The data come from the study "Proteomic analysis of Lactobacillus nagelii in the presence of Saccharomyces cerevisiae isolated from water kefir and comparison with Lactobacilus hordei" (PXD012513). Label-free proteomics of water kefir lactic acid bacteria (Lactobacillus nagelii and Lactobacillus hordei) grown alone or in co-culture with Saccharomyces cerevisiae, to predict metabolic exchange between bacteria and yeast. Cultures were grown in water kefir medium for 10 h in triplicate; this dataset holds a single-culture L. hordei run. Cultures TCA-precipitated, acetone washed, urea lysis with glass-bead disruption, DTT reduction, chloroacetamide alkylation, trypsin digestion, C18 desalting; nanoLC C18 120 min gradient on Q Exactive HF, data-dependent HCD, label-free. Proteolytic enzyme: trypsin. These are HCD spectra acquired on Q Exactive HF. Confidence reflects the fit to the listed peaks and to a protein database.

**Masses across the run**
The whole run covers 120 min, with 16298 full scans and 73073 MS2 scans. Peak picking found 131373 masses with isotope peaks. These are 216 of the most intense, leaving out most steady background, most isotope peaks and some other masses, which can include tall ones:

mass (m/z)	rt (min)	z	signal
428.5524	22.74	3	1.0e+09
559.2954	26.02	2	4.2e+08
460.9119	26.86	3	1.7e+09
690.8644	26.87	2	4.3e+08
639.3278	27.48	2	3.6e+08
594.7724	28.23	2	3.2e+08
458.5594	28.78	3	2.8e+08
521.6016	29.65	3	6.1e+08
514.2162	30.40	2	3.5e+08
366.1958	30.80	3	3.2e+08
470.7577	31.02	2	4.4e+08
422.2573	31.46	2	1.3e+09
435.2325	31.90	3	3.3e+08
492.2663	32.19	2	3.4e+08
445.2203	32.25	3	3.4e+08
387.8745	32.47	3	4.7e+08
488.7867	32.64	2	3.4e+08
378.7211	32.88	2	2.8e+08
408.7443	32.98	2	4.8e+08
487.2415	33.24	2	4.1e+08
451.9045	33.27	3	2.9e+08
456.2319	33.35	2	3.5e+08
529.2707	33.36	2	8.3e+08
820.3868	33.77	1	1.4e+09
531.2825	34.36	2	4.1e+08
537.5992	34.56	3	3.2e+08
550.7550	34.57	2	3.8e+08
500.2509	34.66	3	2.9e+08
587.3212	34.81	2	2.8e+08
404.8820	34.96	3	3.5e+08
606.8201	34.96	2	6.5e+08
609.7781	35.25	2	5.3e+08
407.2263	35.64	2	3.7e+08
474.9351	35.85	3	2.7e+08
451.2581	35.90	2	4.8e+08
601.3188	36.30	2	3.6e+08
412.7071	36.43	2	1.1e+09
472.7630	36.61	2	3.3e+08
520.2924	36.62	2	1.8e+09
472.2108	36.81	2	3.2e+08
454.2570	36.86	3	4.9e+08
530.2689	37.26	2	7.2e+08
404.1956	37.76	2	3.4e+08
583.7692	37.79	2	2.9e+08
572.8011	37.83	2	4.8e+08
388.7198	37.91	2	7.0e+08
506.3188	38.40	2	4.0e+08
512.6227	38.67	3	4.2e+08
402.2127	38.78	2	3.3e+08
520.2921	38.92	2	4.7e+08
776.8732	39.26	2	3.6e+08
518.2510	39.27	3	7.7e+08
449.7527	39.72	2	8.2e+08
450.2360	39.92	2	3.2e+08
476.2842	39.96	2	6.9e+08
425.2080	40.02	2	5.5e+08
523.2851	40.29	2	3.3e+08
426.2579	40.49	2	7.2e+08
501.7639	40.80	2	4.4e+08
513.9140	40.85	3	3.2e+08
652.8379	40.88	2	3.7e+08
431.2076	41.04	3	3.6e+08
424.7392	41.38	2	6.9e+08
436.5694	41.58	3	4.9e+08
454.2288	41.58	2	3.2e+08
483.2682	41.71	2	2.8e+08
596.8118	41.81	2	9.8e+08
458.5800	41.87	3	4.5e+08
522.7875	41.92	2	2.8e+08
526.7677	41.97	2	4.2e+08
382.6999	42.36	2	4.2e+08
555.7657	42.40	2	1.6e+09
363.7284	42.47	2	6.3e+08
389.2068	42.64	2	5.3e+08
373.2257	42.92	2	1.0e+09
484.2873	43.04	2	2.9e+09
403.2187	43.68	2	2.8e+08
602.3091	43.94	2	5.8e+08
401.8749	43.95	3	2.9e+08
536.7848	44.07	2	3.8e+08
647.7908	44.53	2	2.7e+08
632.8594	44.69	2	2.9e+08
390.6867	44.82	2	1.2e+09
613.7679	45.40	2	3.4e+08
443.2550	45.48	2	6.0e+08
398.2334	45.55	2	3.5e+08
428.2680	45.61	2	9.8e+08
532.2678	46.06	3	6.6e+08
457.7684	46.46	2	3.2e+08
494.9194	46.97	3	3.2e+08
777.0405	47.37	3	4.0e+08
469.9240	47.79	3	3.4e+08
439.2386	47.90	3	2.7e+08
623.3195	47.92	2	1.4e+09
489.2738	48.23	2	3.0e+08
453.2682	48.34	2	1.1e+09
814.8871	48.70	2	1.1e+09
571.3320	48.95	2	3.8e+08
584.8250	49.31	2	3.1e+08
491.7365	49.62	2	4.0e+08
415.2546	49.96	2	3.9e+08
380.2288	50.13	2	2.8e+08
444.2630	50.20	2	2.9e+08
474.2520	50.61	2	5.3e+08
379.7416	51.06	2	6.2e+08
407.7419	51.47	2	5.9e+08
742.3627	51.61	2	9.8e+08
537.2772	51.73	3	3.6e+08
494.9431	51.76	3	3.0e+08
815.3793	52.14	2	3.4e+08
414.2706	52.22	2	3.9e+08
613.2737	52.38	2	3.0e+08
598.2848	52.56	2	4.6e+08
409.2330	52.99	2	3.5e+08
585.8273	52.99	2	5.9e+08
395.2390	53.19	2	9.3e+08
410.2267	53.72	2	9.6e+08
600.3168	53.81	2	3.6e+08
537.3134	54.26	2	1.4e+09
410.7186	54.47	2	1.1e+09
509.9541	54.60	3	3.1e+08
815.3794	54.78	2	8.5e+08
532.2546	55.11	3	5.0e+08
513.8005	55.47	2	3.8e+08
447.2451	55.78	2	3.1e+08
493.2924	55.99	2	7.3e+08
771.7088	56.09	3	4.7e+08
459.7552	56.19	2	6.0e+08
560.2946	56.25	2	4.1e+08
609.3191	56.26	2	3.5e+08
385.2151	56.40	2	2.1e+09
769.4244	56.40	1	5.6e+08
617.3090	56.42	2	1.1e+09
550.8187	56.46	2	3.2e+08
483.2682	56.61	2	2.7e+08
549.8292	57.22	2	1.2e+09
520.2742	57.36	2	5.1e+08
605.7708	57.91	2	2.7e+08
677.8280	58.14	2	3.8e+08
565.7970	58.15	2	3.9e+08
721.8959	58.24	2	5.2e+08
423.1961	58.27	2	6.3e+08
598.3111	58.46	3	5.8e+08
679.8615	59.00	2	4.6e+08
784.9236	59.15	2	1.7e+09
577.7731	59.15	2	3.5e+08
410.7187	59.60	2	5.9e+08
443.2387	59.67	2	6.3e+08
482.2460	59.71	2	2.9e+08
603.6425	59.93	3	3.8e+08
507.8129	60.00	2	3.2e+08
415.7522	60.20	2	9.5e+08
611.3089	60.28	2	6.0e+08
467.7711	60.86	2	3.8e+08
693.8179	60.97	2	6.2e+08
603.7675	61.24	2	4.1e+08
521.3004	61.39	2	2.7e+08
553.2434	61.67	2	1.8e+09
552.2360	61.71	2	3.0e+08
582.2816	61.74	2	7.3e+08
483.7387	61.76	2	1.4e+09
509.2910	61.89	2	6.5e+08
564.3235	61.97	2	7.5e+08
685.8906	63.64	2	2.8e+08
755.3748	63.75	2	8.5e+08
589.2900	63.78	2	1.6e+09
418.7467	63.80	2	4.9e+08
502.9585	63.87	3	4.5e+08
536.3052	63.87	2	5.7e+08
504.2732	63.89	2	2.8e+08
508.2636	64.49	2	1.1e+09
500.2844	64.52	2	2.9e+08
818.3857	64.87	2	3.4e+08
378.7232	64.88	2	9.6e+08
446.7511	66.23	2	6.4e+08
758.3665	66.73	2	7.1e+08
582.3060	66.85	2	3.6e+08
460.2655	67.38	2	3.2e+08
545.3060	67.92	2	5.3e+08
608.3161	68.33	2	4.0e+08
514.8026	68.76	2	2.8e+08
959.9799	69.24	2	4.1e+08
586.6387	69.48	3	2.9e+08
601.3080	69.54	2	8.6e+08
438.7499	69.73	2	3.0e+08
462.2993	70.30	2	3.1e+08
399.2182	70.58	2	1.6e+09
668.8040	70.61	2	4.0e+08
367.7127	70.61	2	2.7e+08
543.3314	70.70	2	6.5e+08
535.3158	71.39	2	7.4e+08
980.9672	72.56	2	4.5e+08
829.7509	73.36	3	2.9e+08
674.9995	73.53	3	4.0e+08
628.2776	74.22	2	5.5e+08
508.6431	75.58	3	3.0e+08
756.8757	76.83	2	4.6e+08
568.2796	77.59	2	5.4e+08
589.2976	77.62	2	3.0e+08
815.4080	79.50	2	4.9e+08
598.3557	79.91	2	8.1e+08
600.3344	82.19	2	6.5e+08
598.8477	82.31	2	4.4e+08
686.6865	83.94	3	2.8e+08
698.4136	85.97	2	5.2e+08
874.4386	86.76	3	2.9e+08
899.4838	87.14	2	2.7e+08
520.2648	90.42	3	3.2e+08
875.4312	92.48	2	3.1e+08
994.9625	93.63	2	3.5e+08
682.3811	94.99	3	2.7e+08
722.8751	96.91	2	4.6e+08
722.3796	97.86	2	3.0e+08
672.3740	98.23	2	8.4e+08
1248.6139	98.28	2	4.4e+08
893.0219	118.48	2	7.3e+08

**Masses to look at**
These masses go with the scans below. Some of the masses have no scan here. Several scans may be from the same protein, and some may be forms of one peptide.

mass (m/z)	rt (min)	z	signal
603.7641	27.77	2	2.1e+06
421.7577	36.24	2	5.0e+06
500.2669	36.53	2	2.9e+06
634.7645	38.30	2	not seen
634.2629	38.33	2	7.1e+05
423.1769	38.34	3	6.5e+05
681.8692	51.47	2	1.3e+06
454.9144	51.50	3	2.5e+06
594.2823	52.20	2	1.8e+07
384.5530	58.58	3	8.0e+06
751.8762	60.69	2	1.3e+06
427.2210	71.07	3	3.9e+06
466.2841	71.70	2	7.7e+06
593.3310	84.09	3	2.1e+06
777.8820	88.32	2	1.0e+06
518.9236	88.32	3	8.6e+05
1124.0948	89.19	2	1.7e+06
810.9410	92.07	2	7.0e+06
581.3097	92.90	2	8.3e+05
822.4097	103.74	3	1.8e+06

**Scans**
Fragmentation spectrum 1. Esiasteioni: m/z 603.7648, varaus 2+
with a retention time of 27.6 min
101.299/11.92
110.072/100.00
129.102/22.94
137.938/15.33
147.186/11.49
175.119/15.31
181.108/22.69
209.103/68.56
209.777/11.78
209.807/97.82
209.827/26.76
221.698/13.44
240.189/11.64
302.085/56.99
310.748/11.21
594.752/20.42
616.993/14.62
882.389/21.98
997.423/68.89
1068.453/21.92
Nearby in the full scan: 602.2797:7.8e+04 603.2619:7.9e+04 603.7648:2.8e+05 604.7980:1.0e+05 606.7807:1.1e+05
Peak assignments: imm H (110.07), y9 (997.42), b2 (209.10), a2 (181.11), y8 (882.39), y10 (1068.45), p-NH3++ (594.75), y1 (175.12)
Ranked matches:
1. HADESGFSAER picked at isotope +1 (prob. 90%)
Source protein: Aspartate carbamoyltransferase (pyrB, A0A3Q8CXA6, Liquorilactobacillus hordei)

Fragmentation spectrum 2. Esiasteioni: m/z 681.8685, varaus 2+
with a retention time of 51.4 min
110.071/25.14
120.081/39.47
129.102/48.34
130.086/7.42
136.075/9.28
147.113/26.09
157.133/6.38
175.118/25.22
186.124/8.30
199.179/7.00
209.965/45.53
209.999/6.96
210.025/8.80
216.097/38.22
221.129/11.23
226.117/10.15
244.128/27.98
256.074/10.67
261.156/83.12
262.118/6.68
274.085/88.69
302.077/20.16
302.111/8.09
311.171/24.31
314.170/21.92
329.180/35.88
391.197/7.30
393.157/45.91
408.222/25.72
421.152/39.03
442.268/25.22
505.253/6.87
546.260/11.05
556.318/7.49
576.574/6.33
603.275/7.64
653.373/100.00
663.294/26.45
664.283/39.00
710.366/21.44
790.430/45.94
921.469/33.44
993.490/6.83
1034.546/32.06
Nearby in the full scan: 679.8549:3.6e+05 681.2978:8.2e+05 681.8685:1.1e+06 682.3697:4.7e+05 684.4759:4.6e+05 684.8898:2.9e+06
Peak assignments: y6 (653.37), y7 (790.43), b2 (216.10), b3 (329.18), y8 (921.47), y9 (1034.55), y1 (175.12), b4 (442.27), imm H (110.07), b3-H2O (311.17), b6 (710.37), y5 (556.32)
Ranked matches:
1. NTIIMHPGPINR (prob. 99%)
Source protein: Aspartate carbamoyltransferase (pyrB, A0A3Q8CXA6, Liquorilactobacillus hordei)

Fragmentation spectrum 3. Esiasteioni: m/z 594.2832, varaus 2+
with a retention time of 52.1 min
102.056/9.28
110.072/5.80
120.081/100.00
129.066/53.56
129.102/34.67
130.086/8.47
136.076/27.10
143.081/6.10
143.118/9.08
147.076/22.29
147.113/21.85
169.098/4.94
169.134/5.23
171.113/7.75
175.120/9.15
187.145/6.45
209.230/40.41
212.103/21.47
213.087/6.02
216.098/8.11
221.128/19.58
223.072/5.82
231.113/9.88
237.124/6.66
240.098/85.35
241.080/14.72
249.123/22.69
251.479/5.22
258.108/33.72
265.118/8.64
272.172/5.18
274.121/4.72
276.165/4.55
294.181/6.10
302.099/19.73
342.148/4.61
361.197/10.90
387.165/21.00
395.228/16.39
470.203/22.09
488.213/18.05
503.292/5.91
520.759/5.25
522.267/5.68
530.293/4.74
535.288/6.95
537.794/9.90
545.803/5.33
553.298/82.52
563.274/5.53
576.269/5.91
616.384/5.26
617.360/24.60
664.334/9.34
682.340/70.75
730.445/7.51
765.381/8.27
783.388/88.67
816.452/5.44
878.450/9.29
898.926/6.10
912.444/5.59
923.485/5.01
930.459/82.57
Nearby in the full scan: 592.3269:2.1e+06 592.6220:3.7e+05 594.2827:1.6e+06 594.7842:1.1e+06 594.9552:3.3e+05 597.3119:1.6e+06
Peak assignments: imm F (120.08), y7 (783.39), b2-H2O (240.10), y8 (930.46), y5 (553.30), y6 (682.34), y1-H2O (129.10), b2 (258.11), FT internal (249.12), y1 (147.11), b3-H2O (387.17), FT-CO internal (221.13), b4-H2O (488.21), y3 (395.23), b2-NH3 (241.08), FT-H2O internal (231.11), y6-H2O (664.33), a1 (102.06), y1-NH3 (130.09), y7-H2O (765.38), y5-H2O (535.29), y2 (294.18), y8-H2O (912.44), y9-H2O++ (520.76)
Ranked matches:
1. EQFTEGTTFK (prob. 99%)
Source protein: Probable tRNA sulfurtransferase (thiI, A0A3S6QTE5, Liquorilactobacillus hordei)

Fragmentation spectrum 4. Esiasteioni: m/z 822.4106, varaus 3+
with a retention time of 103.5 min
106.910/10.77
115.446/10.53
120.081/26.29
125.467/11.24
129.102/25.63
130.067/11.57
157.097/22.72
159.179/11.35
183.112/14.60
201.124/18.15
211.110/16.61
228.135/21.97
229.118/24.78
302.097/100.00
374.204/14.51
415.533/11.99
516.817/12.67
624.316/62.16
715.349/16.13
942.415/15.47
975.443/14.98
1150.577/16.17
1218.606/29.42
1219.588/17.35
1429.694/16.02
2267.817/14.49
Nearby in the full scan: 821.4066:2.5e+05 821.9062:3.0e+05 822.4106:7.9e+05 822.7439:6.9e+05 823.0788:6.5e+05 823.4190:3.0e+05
Peak assignments: y11++ (624.32), b11 (1218.61), imm F (120.08), a2 (129.10), b2 (157.10), b3 (228.14), y10 (1150.58)
Ranked matches:
1. GVAIEMVHFFSPPYTSEQALNK (prob. 60%)
Source protein: Probable tRNA sulfurtransferase (thiI, A0A3S6QTE5, Liquorilactobacillus hordei), if the peptide is right

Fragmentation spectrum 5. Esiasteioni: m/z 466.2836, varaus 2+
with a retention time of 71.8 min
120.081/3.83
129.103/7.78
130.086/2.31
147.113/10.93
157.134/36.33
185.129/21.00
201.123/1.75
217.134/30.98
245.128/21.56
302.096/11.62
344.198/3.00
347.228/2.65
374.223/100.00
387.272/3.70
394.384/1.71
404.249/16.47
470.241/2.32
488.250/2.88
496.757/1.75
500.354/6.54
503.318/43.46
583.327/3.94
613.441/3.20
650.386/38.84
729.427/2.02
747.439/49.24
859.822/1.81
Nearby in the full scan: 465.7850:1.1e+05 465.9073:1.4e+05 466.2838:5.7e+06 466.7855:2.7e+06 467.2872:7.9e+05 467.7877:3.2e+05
Peak assignments: y7++ (374.22), y7 (747.44), y5 (503.32), y6 (650.39), a2 (157.13), PF-CO internal (217.13), PF internal (245.13), b2 (185.13), y4 (404.25), y1 (147.11), y1-H2O (129.10), imm F (120.08), PFV internal (344.20), PFVGS internal (488.25), y3 (347.23), y1-NH3 (130.09), y7-H2O (729.43), SI internal (201.12)
Ranked matches:
1. LAPFVGSIK (prob. 99%)
Source protein: Probable tRNA sulfurtransferase (thiI, A0A3S6QTE5, Liquorilactobacillus hordei)

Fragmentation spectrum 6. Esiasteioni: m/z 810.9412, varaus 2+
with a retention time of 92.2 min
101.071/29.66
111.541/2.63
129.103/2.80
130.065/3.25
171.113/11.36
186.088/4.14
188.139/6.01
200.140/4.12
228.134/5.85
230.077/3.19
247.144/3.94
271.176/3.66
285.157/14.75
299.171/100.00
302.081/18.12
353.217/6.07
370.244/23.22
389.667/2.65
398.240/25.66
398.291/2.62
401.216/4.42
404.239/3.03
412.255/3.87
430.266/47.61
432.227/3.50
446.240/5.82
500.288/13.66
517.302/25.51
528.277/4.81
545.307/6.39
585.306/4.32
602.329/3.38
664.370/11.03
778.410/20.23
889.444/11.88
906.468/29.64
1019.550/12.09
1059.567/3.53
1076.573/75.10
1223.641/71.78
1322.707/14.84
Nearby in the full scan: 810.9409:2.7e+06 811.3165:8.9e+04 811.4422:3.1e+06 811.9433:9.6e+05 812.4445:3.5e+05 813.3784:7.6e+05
Peak assignments: b3 (299.17), y10 (1076.57), y11 (1223.64), y4 (430.27), imm Q (101.07), y8 (906.47), b4 (398.24), y5 (517.30), a4 (370.24), y7 (778.41), y12 (1322.71), GQV internal (285.16), y9 (1019.55), y8-NH3 (889.44), b2 (171.11), y6 (664.37), b5 (545.31), QV internal (228.13), FGIQ internal (446.24), b5-NH3 (528.28), b6-NH3 (585.31), GQ internal (186.09), QV-CO internal (200.14), VF internal (247.14), y4-H2O (412.26), a3 (271.18), GQVF internal (432.23), b6 (602.33), y1-H2O (129.10)
Ranked matches:
1. LGQVFGIQNFSPSVK (prob. 99%)
Source protein: Probable tRNA sulfurtransferase (thiI, A0A3S6QTE5, Liquorilactobacillus hordei)

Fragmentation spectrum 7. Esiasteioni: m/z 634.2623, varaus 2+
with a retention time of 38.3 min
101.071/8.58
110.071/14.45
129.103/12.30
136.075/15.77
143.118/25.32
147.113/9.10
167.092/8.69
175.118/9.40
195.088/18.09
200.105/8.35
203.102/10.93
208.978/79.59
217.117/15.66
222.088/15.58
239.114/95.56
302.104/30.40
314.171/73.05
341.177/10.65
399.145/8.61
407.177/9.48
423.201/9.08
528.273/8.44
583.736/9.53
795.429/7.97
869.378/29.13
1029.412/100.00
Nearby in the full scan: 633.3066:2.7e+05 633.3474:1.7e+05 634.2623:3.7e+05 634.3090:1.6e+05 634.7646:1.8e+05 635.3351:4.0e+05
Peak assignments: y8 (1029.41), b2 (239.11), y7 (869.38), imm H (110.07), y9++ (583.74), y1 (175.12), b3 (399.15)
Ranked matches:
1. THC[Carbamidomethyl]SFEMAER (prob. 90%)
Source protein: Aspartate carbamoyltransferase (pyrB, A0A3Q8CXA6, Liquorilactobacillus hordei)

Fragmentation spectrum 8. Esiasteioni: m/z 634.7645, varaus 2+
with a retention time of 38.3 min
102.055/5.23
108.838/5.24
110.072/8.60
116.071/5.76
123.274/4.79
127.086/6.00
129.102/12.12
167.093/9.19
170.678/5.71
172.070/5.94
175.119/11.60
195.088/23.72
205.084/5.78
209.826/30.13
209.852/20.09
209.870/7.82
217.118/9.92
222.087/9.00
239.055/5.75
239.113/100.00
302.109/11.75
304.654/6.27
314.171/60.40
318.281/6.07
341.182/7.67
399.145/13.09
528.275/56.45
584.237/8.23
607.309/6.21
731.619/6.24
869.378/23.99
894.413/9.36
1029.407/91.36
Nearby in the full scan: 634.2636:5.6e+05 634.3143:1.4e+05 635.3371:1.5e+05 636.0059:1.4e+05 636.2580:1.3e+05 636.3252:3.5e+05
Peak assignments: b2 (239.11), y8 (1029.41), y7 (869.38), b3 (399.15), y1 (175.12), imm H (110.07), imm E (102.06)
Ranked matches:
1. THC[Carbamidomethyl]SFEMAER picked at isotope +1 (prob. 65%)
Source protein: Aspartate carbamoyltransferase (pyrB, A0A3Q8CXA6, Liquorilactobacillus hordei), if the peptide is right

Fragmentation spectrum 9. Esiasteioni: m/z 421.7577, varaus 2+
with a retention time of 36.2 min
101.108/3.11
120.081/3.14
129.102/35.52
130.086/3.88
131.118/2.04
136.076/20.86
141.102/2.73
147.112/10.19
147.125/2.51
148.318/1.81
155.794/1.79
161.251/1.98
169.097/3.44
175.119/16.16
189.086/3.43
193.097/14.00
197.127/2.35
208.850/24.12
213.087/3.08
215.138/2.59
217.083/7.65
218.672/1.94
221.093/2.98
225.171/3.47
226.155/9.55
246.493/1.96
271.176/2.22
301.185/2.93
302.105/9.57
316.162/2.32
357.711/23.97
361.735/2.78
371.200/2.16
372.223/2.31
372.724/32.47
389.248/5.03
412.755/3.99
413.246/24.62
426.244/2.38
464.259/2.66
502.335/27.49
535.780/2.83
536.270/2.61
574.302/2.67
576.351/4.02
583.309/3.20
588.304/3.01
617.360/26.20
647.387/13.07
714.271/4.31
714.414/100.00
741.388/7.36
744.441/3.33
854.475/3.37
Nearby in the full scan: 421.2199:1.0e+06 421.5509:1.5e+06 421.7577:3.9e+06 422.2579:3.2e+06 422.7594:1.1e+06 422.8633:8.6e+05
Peak assignments: y6 (714.41), y4 (502.34), y5 (617.36), p-NH3++ (413.25), y6++ (357.71), y1 (175.12), b2 (226.16), y3 (389.25), p-H2O++ (412.76), a1 (101.11), PD internal (213.09), IT internal (215.14), y3-NH3 (372.22), y2-NH3 (271.18)
Ranked matches:
1. KPDITLR (prob. 99%)
Source protein: Probable tRNA sulfurtransferase (thiI, A0A3S6QTE5, Liquorilactobacillus hordei)
Apparently also in the isolation window: VPAFKPGK/2 at m/z 422.26, with y1 (147.11), b2 (197.13), y3 (301.19), y5 (576.35), y6 (647.39), y7 (744.44)

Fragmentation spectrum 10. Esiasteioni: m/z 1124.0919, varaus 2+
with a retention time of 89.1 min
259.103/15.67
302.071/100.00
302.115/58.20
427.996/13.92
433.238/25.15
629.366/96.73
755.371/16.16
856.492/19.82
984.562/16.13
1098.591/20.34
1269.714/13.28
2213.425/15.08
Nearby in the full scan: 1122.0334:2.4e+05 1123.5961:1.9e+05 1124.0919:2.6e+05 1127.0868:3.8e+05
Peak assignments: y7 (629.37), y5 (433.24), y13 (1098.59), y10 (856.49), y12 (984.56), b3 (259.10)
Ranked matches:
1. SNGIFLSSQTINGAGGLPVGTAGK picked at isotope +1 (prob. 90%)
Source protein: Probable tRNA sulfurtransferase (thiI, A0A3S6QTE5, Liquorilactobacillus hordei)

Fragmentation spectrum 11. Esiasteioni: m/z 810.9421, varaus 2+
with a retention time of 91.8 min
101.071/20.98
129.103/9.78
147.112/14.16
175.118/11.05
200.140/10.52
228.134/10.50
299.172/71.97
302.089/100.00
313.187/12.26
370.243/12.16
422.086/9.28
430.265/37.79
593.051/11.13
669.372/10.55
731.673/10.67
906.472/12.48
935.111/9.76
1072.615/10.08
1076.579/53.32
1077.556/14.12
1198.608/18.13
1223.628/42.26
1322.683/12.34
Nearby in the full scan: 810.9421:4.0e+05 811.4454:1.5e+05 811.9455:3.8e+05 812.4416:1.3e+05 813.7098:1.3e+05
Same precursor as scan 6 and at about the same time. Recurring here: that scan's b3, y4, y8, y10 and y11.
Peak assignments: b3 (299.17), y10 (1076.58), y11 (1223.63), y4 (430.27), imm Q (101.07), y1 (147.11), y8 (906.47), QV-CO internal (200.14), QV internal (228.13), y1-H2O (129.10)
Ranked matches:
1. LGQVFGIQNFSPSVK (prob. 90%)
Source protein: Probable tRNA sulfurtransferase (thiI, A0A3S6QTE5, Liquorilactobacillus hordei)

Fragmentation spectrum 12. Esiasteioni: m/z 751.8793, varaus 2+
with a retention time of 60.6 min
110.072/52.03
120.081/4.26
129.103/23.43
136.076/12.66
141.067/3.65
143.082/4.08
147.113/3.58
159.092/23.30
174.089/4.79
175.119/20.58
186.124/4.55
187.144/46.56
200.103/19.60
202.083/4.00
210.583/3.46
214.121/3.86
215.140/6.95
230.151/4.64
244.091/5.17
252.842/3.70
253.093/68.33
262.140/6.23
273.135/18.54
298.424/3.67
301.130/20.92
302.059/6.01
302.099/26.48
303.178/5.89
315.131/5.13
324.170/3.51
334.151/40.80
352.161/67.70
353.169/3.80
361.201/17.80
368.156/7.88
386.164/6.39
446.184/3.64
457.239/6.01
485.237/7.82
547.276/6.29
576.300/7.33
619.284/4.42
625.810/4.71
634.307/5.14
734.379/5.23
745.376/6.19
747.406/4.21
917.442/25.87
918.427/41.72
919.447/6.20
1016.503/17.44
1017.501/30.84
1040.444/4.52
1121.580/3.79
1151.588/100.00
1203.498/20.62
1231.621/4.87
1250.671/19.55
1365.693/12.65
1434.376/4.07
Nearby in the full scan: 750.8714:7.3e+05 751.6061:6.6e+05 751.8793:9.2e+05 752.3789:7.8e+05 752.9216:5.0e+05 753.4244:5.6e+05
Peak assignments: y10 (1151.59), b2 (253.09), b3 (352.16), imm H (110.07), b3-H2O (334.15), y1 (175.12), y11 (1250.67), imm Y (136.08), y12 (1365.69), y10++ (576.30), y2 (303.18), a3 (324.17)
Ranked matches:
1. HDVPSGYLMTVQR (prob. 65%)
Source protein: Probable tRNA sulfurtransferase (thiI, A0A3S6QTE5, Liquorilactobacillus hordei), if the peptide is right

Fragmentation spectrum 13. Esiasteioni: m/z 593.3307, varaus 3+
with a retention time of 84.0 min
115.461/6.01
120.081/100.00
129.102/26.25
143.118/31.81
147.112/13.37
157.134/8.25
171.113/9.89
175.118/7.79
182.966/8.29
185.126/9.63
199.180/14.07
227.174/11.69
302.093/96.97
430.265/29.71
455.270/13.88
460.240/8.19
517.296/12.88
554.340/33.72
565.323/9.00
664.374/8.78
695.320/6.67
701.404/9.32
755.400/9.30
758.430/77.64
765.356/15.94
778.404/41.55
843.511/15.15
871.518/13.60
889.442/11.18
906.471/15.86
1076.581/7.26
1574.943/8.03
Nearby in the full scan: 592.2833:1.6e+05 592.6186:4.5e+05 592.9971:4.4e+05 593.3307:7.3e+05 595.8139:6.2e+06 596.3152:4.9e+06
Peak assignments: imm F (120.08), b7 (758.43), y7 (778.40), b5 (554.34), LG-CO internal (143.12), y4 (430.27), y1-H2O (129.10), y8 (906.47), b4 (455.27), b8 (871.52), y1 (147.11), y5 (517.30), y8-NH3 (889.44), LG internal (171.11), b6 (701.40), y6 (664.37), y10 (1076.58)
Ranked matches:
1. RLGQVFGIQNFSPSVK picked at isotope +1 (prob. 99%)
Source protein: Probable tRNA sulfurtransferase (thiI, A0A3S6QTE5, Liquorilactobacillus hordei)

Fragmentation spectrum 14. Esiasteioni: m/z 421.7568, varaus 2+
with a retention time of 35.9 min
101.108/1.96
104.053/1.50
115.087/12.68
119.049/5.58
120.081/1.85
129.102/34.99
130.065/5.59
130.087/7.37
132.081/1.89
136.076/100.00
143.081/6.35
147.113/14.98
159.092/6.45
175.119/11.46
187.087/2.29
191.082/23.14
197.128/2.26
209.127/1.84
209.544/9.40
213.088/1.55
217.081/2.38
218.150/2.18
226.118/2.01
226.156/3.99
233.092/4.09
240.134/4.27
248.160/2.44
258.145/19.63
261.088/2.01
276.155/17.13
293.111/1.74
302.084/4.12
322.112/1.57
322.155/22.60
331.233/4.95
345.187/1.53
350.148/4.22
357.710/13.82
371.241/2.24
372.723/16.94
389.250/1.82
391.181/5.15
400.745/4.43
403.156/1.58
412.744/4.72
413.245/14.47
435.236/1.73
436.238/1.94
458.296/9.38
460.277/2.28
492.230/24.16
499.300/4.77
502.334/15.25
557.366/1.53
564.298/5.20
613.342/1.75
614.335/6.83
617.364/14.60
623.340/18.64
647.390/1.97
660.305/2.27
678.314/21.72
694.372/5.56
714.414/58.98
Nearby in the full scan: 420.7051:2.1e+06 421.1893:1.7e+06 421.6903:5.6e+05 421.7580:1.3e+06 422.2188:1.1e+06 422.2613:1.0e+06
The same precursor as scan 9 and at about the same time. Shared peaks include scan 9's b2, y1, y3, y4, y5, y6 and y6++.
Peak assignments: y6 (714.41), y4 (502.33), y5 (617.36), p-NH3++ (413.25), y6++ (357.71), y1 (175.12), b2 (226.16), y3-H2O (371.24), a1 (101.11), b2-NH3 (209.13), y3 (389.25)
Ranked matches:
1. KPDITLR (prob. 99%)
Source protein: Probable tRNA sulfurtransferase (thiI, A0A3S6QTE5, Liquorilactobacillus hordei)

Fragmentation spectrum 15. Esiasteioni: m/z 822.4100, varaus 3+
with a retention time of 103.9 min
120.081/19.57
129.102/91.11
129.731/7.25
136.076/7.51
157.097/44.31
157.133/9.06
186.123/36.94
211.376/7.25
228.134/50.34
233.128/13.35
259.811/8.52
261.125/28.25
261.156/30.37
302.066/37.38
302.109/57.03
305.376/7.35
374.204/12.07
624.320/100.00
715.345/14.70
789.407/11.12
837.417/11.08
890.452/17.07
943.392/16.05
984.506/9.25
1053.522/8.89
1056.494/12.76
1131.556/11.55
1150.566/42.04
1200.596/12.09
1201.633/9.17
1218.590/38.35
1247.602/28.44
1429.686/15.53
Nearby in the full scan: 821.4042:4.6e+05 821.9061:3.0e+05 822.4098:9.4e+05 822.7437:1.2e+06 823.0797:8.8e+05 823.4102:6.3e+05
Peak assignments: y11++ (624.32), a2 (129.10), b3 (228.13), b2 (157.10), y10 (1150.57), b11 (1218.59), y2 (261.16), y11 (1247.60), imm F (120.08), y8 (890.45), b11-H2O (1200.60), b10 (1131.56), y7 (789.41), b8 (837.42), b9 (984.51), y9 (1053.52), imm Y (136.08)
Ranked matches:
1. GVAIEMVHFFSPPYTSEQALNK (prob. 99%)
Source protein: Probable tRNA sulfurtransferase (thiI, A0A3S6QTE5, Liquorilactobacillus hordei)

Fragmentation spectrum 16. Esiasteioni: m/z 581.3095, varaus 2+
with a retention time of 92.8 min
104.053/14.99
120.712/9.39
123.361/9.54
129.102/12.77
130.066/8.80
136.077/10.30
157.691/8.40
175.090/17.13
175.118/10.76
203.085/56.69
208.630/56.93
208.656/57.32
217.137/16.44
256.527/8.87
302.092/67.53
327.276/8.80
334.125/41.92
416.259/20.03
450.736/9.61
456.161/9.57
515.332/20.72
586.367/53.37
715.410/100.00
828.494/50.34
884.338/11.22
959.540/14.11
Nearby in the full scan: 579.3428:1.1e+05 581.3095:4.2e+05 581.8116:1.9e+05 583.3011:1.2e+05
Peak assignments: y7 (715.41), b2 (203.09), y6 (586.37), y8 (828.49), b3 (334.13), y5 (515.33), y4 (416.26), a2 (175.09), imm M (104.05), y9 (959.54), y1 (175.12)
Ranked matches:
1. MAMLEAVIAGR (prob. 99%)
Source protein: Aspartate carbamoyltransferase (pyrB, A0A3Q8CXA6, Liquorilactobacillus hordei)

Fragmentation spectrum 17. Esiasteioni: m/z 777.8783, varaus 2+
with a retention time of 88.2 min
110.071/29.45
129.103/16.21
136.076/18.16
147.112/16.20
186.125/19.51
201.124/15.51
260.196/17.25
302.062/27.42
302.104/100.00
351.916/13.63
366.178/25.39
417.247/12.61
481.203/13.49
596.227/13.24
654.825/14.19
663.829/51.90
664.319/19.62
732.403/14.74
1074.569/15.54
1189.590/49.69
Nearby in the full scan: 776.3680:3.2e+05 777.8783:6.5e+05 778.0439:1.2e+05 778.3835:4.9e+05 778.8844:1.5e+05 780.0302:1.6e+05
Peak assignments: y11++ (663.83), y10 (1189.59), imm H (110.07), b3 (366.18), y9 (1074.57), a2 (201.12), y6 (732.40), y11-H2O++ (654.83), b4 (481.20), b5 (596.23), y3 (417.25)
Ranked matches:
1. DLHDDQVMALIER (prob. 99%)
Source protein: Aspartate carbamoyltransferase (pyrB, A0A3Q8CXA6, Liquorilactobacillus hordei)

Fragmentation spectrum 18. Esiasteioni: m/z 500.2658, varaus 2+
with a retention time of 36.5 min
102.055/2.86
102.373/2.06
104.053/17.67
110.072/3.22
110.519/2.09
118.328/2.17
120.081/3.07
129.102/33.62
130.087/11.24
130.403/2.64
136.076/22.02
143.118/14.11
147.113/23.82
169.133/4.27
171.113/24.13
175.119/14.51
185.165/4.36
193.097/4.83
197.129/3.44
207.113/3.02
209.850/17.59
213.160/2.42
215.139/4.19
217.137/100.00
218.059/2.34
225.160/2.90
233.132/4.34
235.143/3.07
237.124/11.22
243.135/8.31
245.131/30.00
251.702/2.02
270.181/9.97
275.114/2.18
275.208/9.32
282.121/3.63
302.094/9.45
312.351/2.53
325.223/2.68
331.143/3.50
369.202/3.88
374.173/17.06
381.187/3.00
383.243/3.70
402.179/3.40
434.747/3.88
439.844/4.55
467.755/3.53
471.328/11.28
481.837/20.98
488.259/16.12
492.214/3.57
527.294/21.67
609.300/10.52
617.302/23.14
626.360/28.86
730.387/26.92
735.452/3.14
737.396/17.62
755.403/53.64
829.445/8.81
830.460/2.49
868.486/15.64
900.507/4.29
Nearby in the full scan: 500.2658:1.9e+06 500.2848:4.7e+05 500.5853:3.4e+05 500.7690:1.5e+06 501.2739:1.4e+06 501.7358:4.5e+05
Peak assignments: a2 (217.14), y7 (755.40), y1-H2O (129.10), b2 (245.13), y6 (626.36), y1 (147.11), b6 (617.30), y5 (527.29), imm M (104.05), y7-H2O (737.40), b3 (374.17), y8 (868.49), y1-NH3 (130.09), LE internal (243.14), LE-CO internal (215.14), y8++ (434.75), y7-H2O++ (369.20), y3 (383.24), GSH internal (282.12), imm H (110.07), VGSH internal (381.19), imm E (102.06)
Ranked matches:
1. MLEVGSHVK (prob. 99%)
Source protein: Aspartate carbamoyltransferase (pyrB, A0A3Q8CXA6, Liquorilactobacillus hordei)
Apparently also in the isolation window: VAVLEGQQR/2 at m/z 500.28, with b2 (171.11), y1 (175.12), b3 (270.18), y4 (488.26), y6 (730.39), y7 (829.45)

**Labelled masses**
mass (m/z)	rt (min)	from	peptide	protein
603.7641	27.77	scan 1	HADESGFSAER picked at isotope +1	pyrB
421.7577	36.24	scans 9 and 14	KPDITLR	thiI
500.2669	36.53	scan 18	MLEVGSHVK	pyrB
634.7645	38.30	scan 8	THC[Carbamidomethyl]SFEMAER picked at isotope +1 (uncertain)	pyrB, if the peptide is right
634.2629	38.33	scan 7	THC[Carbamidomethyl]SFEMAER	pyrB
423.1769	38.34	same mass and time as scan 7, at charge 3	THC[Carbamidomethyl]SFEMAER	pyrB
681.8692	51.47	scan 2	NTIIMHPGPINR	pyrB
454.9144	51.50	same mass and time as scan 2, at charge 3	NTIIMHPGPINR	pyrB
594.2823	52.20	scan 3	EQFTEGTTFK	thiI
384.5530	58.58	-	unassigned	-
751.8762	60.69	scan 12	HDVPSGYLMTVQR (uncertain)	thiI, if the peptide is right
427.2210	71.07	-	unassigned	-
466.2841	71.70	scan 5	LAPFVGSIK	thiI
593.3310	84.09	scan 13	RLGQVFGIQNFSPSVK picked at isotope +1	thiI
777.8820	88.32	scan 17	DLHDDQVMALIER	pyrB
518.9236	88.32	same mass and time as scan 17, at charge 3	DLHDDQVMALIER	pyrB
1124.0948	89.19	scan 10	SNGIFLSSQTINGAGGLPVGTAGK picked at isotope +1	thiI
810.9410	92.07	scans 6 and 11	LGQVFGIQNFSPSVK	thiI
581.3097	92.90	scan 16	MAMLEAVIAGR	pyrB
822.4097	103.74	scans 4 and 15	GVAIEMVHFFSPPYTSEQALNK	thiI

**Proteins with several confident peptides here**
- Scans 1, 2, 7, 16, 17 and 18: 6 peptides of Aspartate carbamoyltransferase (pyrB, A0A3Q8CXA6, Liquorilactobacillus hordei). These scans cover residues 1-9, 18-30, 60-69, 233-243, 261-272 and 300-310 of its 315 residues. Scan 8 may belong here too.
- Scans 3, 5, 6, 9, 10, 11, 13, 14 and 15: 7 peptides of Probable tRNA sulfurtransferase (thiI, A0A3S6QTE5, Liquorilactobacillus hordei). These scans cover residues 65-80, 98-107, 145-151, 156-179, 201-222 and 230-238 of its 405 residues. Scans 4 and 12 may belong here too.